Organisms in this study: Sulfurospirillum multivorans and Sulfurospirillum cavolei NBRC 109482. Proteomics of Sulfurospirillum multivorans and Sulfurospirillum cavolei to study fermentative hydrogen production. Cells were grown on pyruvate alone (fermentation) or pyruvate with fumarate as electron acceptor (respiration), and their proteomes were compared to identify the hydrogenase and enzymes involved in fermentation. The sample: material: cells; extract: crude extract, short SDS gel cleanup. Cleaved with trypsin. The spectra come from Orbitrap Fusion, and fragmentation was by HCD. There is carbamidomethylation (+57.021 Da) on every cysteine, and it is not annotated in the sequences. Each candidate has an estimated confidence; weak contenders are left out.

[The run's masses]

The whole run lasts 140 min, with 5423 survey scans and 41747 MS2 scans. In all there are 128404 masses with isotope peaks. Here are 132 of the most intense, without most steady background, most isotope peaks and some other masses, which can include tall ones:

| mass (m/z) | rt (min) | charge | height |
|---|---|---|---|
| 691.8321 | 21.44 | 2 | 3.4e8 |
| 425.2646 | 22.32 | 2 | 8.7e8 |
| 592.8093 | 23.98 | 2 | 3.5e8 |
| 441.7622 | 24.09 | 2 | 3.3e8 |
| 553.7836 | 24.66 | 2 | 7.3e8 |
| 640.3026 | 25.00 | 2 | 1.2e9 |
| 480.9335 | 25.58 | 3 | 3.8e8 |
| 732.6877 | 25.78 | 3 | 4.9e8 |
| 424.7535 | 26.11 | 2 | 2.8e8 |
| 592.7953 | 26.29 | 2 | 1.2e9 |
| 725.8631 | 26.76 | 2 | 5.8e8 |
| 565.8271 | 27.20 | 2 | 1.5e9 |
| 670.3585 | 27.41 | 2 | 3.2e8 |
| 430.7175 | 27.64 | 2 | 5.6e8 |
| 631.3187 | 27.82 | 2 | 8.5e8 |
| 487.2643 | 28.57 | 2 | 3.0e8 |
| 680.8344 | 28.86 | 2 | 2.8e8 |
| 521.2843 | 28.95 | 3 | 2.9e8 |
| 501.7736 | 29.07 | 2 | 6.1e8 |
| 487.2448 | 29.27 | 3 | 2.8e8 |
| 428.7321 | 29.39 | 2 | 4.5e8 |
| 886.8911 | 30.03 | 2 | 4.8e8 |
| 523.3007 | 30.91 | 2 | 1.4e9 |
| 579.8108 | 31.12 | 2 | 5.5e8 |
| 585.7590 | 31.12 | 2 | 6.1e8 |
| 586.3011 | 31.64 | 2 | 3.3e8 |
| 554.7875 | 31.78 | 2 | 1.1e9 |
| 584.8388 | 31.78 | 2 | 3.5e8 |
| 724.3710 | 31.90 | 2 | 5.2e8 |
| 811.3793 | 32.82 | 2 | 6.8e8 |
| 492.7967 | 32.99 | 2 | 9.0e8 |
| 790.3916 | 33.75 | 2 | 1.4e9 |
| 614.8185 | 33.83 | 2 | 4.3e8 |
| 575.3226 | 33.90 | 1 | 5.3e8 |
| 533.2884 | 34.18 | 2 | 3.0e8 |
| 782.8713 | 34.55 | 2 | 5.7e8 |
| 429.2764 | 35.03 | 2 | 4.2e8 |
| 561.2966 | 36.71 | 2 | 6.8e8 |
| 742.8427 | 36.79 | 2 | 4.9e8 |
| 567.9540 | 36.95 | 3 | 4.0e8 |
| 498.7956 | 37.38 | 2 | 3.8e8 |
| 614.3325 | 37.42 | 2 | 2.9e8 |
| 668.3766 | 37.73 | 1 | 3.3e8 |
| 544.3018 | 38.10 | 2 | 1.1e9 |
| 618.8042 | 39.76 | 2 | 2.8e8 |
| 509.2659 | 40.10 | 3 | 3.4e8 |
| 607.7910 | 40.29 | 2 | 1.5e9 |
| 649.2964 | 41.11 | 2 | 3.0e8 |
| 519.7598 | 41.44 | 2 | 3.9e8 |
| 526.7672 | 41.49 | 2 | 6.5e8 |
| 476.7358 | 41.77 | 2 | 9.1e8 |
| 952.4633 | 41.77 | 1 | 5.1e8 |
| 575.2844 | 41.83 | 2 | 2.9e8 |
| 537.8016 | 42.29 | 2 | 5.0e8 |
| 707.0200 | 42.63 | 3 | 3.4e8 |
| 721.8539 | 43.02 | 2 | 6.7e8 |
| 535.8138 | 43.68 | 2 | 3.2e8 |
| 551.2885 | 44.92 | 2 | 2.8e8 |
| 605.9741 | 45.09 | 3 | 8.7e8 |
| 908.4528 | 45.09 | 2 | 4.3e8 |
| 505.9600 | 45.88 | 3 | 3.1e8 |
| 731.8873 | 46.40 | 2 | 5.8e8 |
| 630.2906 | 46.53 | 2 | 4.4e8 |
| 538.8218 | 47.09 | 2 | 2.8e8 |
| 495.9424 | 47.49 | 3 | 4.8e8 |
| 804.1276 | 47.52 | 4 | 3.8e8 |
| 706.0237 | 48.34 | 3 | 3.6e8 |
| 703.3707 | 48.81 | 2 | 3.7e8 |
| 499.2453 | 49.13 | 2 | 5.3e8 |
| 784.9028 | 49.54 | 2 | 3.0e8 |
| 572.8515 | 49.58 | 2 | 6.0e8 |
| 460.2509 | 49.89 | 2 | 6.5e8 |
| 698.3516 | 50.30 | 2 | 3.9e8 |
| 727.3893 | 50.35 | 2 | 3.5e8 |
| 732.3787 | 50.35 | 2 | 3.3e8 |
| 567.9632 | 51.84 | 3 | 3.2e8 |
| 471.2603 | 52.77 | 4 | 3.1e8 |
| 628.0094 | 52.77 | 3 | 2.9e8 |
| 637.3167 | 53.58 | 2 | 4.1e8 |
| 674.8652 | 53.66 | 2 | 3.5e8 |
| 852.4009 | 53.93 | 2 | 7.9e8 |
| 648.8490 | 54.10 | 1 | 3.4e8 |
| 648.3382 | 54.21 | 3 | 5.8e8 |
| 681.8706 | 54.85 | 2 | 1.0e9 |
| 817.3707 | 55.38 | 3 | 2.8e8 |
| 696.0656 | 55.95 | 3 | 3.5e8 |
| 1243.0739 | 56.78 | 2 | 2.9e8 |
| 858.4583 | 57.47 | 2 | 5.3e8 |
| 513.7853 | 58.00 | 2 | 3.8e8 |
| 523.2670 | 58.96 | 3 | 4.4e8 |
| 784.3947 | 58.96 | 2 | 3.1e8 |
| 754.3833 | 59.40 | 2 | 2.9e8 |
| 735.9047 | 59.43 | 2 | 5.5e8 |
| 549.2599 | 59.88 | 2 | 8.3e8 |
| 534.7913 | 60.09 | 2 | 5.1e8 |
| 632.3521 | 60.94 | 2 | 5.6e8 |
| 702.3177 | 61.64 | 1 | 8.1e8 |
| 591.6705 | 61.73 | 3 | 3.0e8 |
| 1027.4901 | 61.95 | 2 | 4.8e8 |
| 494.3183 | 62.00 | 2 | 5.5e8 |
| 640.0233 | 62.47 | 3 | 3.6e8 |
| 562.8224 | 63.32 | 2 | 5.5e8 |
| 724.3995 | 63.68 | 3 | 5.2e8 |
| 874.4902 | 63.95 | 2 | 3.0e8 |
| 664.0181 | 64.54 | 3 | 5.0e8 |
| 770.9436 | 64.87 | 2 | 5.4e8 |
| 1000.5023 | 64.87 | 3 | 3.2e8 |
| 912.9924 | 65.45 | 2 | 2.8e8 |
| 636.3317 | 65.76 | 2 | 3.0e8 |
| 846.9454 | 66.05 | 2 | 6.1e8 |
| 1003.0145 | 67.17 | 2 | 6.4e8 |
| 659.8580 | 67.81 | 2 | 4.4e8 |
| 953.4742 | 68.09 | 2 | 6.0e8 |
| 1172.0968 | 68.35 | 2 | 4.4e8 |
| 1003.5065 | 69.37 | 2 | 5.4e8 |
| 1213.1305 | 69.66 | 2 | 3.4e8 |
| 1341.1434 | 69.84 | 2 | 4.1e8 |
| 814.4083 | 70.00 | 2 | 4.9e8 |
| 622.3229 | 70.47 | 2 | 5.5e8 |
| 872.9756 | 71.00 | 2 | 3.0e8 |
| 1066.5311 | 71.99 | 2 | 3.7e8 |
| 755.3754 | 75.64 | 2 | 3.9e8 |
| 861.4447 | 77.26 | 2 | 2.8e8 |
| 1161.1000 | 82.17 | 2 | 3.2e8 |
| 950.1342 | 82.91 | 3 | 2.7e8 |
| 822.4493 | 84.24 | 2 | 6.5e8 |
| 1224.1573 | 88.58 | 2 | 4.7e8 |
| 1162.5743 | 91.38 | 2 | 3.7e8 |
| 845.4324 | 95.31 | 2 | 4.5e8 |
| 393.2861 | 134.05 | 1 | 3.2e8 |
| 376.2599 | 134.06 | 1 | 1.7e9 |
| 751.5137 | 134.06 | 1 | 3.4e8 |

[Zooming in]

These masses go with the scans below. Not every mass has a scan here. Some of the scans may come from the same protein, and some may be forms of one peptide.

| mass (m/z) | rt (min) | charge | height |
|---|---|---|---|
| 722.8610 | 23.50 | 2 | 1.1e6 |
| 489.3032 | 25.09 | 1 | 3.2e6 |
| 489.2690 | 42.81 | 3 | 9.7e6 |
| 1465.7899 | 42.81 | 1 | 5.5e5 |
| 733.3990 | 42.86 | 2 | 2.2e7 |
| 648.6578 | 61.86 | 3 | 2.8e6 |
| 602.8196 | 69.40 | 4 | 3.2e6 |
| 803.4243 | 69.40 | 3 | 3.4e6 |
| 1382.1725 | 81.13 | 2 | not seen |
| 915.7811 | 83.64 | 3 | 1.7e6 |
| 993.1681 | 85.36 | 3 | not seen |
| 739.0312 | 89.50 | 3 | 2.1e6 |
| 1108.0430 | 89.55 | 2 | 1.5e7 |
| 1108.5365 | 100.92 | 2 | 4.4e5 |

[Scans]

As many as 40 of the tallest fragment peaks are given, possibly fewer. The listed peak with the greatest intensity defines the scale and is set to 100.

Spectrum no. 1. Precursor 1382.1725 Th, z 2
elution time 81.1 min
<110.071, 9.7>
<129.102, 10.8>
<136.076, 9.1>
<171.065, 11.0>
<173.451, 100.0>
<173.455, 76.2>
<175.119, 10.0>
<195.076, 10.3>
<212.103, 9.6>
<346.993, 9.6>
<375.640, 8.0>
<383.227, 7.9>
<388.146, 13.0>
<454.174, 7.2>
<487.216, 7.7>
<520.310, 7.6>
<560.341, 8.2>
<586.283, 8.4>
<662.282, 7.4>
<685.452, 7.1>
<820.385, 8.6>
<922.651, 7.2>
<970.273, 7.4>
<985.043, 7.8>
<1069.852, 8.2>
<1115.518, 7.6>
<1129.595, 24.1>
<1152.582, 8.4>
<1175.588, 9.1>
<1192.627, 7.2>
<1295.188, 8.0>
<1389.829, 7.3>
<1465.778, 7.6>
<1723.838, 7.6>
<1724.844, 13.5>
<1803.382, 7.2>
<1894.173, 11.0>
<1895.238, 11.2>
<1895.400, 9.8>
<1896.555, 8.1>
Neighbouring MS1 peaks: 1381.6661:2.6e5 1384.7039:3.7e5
Rank 1: NASDVVAYYQEVETILSEGKM[+15.9949]EAAK selected as M+2
Match probability: 0.60
From: ATP synthase B' chain (atpF', A0AA86AM02), if the peptide is right
Annotated peaks:
129.102 y1-H2O
136.076 imm. Y
388.146 b4
487.216 b5
586.283 b6
820.385 b8
1192.627 y11

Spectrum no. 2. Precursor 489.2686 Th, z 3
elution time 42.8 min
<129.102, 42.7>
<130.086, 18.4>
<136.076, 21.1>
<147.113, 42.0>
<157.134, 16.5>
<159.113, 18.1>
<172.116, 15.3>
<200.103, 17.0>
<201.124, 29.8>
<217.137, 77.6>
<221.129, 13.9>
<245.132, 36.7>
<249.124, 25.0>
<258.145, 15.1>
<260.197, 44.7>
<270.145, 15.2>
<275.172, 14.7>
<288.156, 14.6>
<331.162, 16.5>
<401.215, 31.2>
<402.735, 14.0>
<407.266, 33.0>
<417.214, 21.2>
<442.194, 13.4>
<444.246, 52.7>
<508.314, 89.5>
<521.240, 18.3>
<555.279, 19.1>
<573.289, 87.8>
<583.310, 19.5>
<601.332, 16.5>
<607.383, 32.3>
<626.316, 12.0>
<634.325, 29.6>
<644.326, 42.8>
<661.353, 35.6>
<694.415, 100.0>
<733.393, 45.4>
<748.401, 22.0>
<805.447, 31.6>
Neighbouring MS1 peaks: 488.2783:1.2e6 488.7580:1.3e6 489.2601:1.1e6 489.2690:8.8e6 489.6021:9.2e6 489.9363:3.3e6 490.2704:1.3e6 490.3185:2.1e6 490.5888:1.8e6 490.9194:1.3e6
Rank 1: KSDLEAQSVTFLK
Match probability: 0.99
From: ATP synthase B' chain (atpF', A0AA86AM02)
Annotated peaks:
129.102 y1-H2O
130.086 y1-NH3
147.113 y1
200.103 int(AQ)
201.124 int(VT)
221.129 int(TF-CO)
249.124 int(TF)
260.197 y2
270.145 int(SVT-H2O)
288.156 int(SVT)
331.162 b3
402.735 y7-H2O++
407.266 y3
444.246 b4
508.314 y4
555.279 b5-H2O
573.289 b5
607.383 y5
626.316 b6-H2O
644.326 b6
694.415 y6
805.447 y7-NH3

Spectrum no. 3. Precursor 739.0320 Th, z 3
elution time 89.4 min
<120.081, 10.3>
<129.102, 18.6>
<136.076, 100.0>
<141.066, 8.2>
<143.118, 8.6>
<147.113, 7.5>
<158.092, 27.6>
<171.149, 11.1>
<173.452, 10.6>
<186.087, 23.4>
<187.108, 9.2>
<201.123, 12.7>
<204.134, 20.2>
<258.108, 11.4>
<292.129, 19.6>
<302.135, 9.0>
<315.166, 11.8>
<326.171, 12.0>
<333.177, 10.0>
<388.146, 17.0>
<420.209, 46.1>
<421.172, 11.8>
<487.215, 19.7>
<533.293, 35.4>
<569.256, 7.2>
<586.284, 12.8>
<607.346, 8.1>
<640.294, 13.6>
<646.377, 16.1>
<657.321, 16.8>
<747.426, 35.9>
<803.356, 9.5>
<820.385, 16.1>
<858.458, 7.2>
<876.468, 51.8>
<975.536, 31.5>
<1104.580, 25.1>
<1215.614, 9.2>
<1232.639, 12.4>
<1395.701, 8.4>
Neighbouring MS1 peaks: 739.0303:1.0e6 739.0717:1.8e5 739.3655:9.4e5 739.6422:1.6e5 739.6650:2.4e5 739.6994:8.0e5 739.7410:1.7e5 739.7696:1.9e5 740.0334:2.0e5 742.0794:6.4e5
Rank 1: NASDVVAYYQEVETILSEGK
Match probability: 0.99
From: ATP synthase B' chain (atpF', A0AA86AM02)
Annotated peaks:
129.102 y1-H2O
136.076 imm. Y
147.113 y1
158.092 a2
186.087 b2
187.108 y2-NH3
201.123 int(LS)
204.134 y2
258.108 int(QE)
292.129 int(YQ)
302.135 int(SDV)
315.166 y3-H2O
333.177 y3
388.146 b4
420.209 y4
421.172 int(YQE)
487.215 b5
533.293 y5
569.256 b6-NH3
586.284 b6
640.294 b7-NH3
646.377 y6
657.321 b7
747.426 y7
803.356 b8-NH3
820.385 b8
858.458 y8-H2O
876.468 y8
975.536 y9
1104.580 y10
1215.614 y11-NH3
1232.639 y11
1395.701 y12

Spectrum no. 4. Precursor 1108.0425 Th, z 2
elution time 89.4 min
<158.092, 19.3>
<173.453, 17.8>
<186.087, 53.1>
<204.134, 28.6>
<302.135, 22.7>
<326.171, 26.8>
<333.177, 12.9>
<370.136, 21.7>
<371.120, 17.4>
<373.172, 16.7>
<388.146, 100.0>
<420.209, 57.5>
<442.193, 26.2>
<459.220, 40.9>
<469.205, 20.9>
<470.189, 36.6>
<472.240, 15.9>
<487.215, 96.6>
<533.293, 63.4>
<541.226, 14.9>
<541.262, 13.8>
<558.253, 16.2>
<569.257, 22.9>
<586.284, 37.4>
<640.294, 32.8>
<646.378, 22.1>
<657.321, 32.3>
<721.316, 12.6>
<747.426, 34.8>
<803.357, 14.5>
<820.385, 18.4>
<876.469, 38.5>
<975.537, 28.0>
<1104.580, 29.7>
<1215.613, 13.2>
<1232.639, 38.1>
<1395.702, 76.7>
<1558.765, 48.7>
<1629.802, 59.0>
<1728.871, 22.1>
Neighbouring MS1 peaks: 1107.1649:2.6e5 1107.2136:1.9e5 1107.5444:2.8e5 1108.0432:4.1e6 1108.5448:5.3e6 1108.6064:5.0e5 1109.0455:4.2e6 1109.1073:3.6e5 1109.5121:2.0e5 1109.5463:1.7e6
Same neutral mass as scan 3, at another charge and at about the same time. Shared peaks include that scan's y5, y6, y7, y8, y9, y10, y11 and y12.
Rank 1: NASDVVAYYQEVETILSEGK
Match probability: 0.99
From: ATP synthase B' chain (atpF', A0AA86AM02)
Annotated peaks:
158.092 a2
186.087 b2
204.134 y2
302.135 int(SDV)
333.177 y3
370.136 b4-H2O
371.120 b4-NH3
373.172 int(ASDV)
388.146 b4
420.209 y4
459.220 a5
469.205 b5-H2O
470.189 b5-NH3
487.215 b5
533.293 y5
569.257 b6-NH3
586.284 b6
640.294 b7-NH3
646.378 y6
657.321 b7
747.426 y7
803.357 b8-NH3
820.385 b8
876.469 y8
975.537 y9
1104.580 y10
1215.613 y11-NH3
1232.639 y11
1395.702 y12
1558.765 y13
1629.802 y14
1728.871 y15

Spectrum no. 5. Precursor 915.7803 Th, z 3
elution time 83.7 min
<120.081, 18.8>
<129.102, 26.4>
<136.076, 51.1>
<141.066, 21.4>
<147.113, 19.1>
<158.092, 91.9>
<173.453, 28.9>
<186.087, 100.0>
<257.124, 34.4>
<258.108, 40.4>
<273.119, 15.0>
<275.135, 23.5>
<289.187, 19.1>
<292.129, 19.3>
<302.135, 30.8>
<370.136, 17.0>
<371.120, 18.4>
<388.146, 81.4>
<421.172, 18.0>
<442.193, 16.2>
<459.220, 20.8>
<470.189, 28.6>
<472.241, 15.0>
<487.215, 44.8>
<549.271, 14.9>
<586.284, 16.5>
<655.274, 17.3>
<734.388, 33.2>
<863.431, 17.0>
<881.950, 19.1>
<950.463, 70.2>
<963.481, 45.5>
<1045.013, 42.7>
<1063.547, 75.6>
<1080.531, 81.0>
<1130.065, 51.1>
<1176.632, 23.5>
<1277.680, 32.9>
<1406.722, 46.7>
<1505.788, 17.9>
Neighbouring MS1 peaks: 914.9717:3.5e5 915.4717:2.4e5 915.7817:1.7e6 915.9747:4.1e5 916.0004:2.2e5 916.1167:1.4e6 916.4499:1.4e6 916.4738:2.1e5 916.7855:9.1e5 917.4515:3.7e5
Against scan 3, this peptide measures about 530.24 Da heavier. Recurring here: scan 3's b2, b4, b5, b6 and y1. Moved by the same mass: scan 3's y2 to 734.388 (y7 here), y3 to 863.431 (y8 here), y4 to 950.463 (y9 here), y5 to 1063.547 (y10 here), y6 to 1176.632 (y11 here).
Rank 1: NASDVVAYYQEVETILSEGKMEAAK
Match probability: 0.99
From: ATP synthase B' chain (atpF', A0AA86AM02)
Annotated peaks:
129.102 y1-H2O
136.076 imm. Y
147.113 y1
158.092 a2
186.087 b2
258.108 int(QE)
273.119 b3
289.187 y3
292.129 int(YQ)
302.135 int(SDV)
370.136 b4-H2O
371.120 b4-NH3
388.146 b4
421.172 int(YQE)
459.220 a5
470.189 b5-NH3
487.215 b5
549.271 y5
586.284 b6
734.388 y7
863.431 y8
881.950 y16++
950.463 y9
963.481 y17++
1045.013 y18++
1063.547 y10
1080.531 y19++
1130.065 y20++
1176.632 y11
1277.680 y12
1406.722 y13
1505.788 y14

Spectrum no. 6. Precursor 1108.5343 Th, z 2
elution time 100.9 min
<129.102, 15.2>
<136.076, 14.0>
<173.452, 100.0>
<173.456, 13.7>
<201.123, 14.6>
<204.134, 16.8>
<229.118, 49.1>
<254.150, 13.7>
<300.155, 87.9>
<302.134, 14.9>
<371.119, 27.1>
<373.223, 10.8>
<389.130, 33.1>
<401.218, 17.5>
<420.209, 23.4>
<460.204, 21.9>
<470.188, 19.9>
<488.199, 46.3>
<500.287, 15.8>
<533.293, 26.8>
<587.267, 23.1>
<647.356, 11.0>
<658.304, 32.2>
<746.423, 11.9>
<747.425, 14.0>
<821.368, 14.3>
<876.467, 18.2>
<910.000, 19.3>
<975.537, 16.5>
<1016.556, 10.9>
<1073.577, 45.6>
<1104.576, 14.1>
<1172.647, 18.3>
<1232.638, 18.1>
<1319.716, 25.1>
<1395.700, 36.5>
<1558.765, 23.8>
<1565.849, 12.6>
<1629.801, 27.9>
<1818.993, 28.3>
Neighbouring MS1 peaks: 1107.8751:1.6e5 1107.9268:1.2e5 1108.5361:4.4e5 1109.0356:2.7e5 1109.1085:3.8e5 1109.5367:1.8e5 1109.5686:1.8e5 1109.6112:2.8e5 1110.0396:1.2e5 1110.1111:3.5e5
Compared with scan 3, the neutral mass is about 0.98 Da heavier. Recurring here: scan 3's y4, y5, y7, y8, y9, y10, y11 and y12. Moved by the same mass: scan 3's b4 to 389.130, b5 to 488.199, b6 to 587.267, b7 to 658.304, b8 to 821.368.
Rank 1: N[+0.9840]ASDVVAYYQEVETILSEGK
Match probability: 0.98
From: ATP synthase B' chain (atpF', A0AA86AM02)
Annotated peaks:
129.102 y1-H2O
136.076 imm. Y
201.123 int(LS)
204.134 y2
229.118 int(EV)
302.134 int(SDV)
371.119 b4-H2O
389.130 b4
420.209 y4
460.204 a5
470.188 b5-H2O
488.199 b5
533.293 y5
587.267 b6
658.304 b7
747.425 y7
821.368 b8
876.467 y8
975.537 y9
1104.576 y10
1232.638 y11
1395.700 y12
1558.765 y13
1629.801 y14

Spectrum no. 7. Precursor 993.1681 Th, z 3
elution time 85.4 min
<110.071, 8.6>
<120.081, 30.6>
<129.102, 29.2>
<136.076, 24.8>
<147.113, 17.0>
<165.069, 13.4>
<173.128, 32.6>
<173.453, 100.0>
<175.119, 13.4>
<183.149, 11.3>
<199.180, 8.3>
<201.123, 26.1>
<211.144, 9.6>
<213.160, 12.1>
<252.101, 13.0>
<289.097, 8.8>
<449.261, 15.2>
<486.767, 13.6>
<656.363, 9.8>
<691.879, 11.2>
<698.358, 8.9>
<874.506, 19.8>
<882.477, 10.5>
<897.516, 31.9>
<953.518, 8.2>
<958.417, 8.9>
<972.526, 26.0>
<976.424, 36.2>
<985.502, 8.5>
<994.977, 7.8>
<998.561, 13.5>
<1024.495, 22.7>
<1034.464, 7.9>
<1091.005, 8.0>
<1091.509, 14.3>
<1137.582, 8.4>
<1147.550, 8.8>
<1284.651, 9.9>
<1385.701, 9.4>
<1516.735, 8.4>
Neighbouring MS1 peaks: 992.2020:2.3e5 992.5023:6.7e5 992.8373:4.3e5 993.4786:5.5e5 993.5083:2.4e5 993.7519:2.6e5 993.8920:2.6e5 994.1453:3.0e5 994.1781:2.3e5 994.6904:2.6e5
Rank 1: no reliable match

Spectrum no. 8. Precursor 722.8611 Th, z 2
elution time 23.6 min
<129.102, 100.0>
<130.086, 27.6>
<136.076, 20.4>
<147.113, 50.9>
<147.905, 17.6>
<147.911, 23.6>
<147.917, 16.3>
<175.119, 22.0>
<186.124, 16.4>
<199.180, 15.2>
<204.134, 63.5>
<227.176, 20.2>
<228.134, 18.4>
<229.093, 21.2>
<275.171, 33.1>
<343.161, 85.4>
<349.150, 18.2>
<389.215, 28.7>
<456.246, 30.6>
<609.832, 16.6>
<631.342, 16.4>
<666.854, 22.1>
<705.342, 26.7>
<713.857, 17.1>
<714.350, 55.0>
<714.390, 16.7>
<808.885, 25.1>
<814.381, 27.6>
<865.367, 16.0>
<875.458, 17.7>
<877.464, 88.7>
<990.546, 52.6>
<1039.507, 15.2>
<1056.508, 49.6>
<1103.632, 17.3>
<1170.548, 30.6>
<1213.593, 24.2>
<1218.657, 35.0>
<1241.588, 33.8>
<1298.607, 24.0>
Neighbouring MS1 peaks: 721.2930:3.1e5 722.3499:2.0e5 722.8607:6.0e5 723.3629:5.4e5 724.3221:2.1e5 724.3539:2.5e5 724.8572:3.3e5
Rank 1: NNSINRDLENAGK
Match probability: 0.90
Also possible: NNSIRNDLENAGK - 0.05
The peaks leave doubt about the order of one residue pair.
From: ATP synthase B' chain (atpF', A0AA86AM02)
Annotated peaks for the leading candidate:
129.102 y1-H2O
130.086 y1-NH3
147.113 y1
186.124 y2-H2O
204.134 y2
229.093 b2
275.171 y3
389.215 y4
631.342 y6
713.857 precursor-H2O++
714.350 precursor-NH3++
814.381 b7
1056.508 b9
1170.548 b10
1213.593 a11
1241.588 b11
1298.607 b12
Probably co-isolated: INDLISEEEKKK, 2+, precursor 723.40. Ions: b2 228.134, b3 343.161, b4 456.246, y7 877.464, y8 990.546, y9 1103.632, y10 1218.657

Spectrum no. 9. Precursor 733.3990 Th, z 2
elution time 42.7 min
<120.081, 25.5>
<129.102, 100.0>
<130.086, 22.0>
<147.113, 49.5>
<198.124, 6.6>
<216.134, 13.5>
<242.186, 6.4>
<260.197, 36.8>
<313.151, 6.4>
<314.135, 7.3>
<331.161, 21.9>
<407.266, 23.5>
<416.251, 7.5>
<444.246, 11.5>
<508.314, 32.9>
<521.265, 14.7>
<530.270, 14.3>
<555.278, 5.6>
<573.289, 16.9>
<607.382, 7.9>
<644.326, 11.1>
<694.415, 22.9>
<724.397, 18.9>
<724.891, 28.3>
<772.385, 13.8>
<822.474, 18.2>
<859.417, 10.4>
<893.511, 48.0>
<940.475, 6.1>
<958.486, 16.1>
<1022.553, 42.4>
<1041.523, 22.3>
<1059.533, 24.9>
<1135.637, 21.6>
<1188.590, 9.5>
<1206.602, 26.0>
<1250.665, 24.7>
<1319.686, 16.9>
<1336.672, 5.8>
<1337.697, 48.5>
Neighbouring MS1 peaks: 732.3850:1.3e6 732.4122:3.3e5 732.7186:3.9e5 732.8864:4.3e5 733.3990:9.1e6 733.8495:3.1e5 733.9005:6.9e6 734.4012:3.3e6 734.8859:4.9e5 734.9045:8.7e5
Same neutral mass as scan 2, in a different charge state and at about the same time. The peaks in common include that scan's b5, b6, y1, y2, y3, y4, y5 and y6.
Rank 1: KSDLEAQSVTFLK
Match probability: 0.99
From: ATP synthase B' chain (atpF', A0AA86AM02)
Annotated peaks:
120.081 imm. F
129.102 y1-H2O
130.086 y1-NH3
147.113 y1
198.124 b2-H2O
216.134 b2
242.186 y2-H2O
260.197 y2
313.151 b3-H2O
314.135 b3-NH3
331.161 b3
407.266 y3
416.251 a4
444.246 b4
508.314 y4
521.265 b10-H2O++
530.270 b10++
555.278 b5-H2O
573.289 b5
607.382 y5
644.326 b6
694.415 y6
724.397 precursor-H2O++
724.891 precursor-NH3++
772.385 b7
822.474 y7
859.417 b8
893.511 y8
940.475 b9-H2O
958.486 b9
1022.553 y9
1041.523 b10-H2O
1059.533 b10
1135.637 y10
1188.590 b11-H2O
1206.602 b11
1250.665 y11
1319.686 b12
1337.697 y12

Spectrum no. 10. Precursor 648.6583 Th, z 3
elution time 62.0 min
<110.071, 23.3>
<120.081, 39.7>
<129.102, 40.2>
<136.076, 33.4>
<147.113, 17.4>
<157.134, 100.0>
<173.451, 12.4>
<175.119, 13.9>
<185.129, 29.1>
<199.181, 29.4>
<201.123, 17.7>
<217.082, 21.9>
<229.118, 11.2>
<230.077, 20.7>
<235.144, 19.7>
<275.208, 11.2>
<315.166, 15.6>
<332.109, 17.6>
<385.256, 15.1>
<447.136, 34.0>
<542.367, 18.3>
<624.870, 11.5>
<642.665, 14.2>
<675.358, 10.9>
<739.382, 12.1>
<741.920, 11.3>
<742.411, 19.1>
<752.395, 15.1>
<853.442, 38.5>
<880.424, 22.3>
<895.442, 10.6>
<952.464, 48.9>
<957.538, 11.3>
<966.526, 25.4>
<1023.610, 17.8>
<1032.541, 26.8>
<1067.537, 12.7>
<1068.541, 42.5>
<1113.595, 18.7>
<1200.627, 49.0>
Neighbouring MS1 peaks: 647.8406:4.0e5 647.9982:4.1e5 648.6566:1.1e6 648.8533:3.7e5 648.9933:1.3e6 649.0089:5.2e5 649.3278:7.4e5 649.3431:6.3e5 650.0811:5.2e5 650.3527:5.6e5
Rank 1: ALDTDDISFLTSNEFKK
Match probability: 0.99
From: Chaperone protein TorD (SMUL_0271, A0AA86DX39)
Annotated peaks:
120.081 imm. F
129.102 y1-H2O
147.113 y1
157.134 a2
185.129 b2
275.208 y2
332.109 int(DTD)
447.136 int(DTDD)
752.395 y6
853.442 y7
880.424 y15++
966.526 y8
1113.595 y9
1200.627 y10

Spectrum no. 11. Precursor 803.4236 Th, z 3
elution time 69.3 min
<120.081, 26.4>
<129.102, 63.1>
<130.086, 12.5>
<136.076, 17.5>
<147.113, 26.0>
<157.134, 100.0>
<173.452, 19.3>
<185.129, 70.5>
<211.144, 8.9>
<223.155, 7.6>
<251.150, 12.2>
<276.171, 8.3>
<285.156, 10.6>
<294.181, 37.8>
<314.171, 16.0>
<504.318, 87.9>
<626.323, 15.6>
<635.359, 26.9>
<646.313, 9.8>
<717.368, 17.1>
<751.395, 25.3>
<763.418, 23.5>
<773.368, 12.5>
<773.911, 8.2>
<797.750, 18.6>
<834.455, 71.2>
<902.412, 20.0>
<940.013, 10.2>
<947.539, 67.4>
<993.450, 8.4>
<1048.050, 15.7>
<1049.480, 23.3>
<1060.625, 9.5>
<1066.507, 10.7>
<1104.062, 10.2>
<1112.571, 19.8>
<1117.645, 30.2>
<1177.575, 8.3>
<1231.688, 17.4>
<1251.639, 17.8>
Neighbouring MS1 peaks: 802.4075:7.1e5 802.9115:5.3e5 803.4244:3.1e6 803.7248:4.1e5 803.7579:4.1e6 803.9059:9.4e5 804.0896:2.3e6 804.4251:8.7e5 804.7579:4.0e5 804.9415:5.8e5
Rank 1: ALESEKDEFKNGLLAQMPLFK
Match probability: 0.99
From: ATP synthase B' chain (atpF', A0AA86AM02)
Annotated peaks:
120.081 imm. F
129.102 y1-H2O
130.086 y1-NH3
147.113 y1
157.134 a2
185.129 b2
211.144 int(PL)
276.171 y2-H2O
285.156 int(NGL)
294.181 y2
314.171 b3
504.318 y4
635.359 y5
646.313 b11++
763.418 y6
773.368 b7
797.750 precursor-NH3+++
834.455 y7
902.412 b8
940.013 y16++
947.539 y8
1048.050 y18++
1049.480 b9
1060.625 y9
1104.062 y19-NH3++
1112.571 y19++
1117.645 y10
1177.575 b10
1231.688 y11

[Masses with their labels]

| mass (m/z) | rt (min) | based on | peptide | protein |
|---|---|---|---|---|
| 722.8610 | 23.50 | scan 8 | NNSINRDLENAGK | atpF' |
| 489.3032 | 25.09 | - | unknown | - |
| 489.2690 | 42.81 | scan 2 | KSDLEAQSVTFLK | atpF' |
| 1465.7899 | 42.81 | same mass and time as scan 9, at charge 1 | KSDLEAQSVTFLK | atpF' |
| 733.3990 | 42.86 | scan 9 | KSDLEAQSVTFLK | atpF' |
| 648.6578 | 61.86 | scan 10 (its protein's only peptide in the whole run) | ALDTDDISFLTSNEFKK | Chaperone protein TorD (A0AA86DX39) (rests on one peptide) |
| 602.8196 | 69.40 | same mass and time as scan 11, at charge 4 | ALESEKDEFKNGLLAQMPLFK | atpF' |
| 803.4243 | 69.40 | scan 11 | ALESEKDEFKNGLLAQMPLFK | atpF' |
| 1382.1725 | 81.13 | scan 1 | NASDVVAYYQEVETILSEGKM[+15.9949]EAAK selected as M+2 (uncertain) | atpF', if the peptide is right |
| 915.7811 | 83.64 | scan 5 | NASDVVAYYQEVETILSEGKMEAAK | atpF' |
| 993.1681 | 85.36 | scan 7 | unknown | - |
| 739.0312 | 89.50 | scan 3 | NASDVVAYYQEVETILSEGK | atpF' |
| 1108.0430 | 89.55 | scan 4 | NASDVVAYYQEVETILSEGK | atpF' |
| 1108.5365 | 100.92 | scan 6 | N[+0.9840]ASDVVAYYQEVETILSEGK | atpF' |

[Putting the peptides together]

- Scans 2, 3, 4, 5, 6, 8, 9 and 11: 5 peptides of ATP synthase B' chain (atpF', A0AA86AM02). These scans cover residues 39-76 and 97-130 of its 140 residues. Scan 1 may belong here too.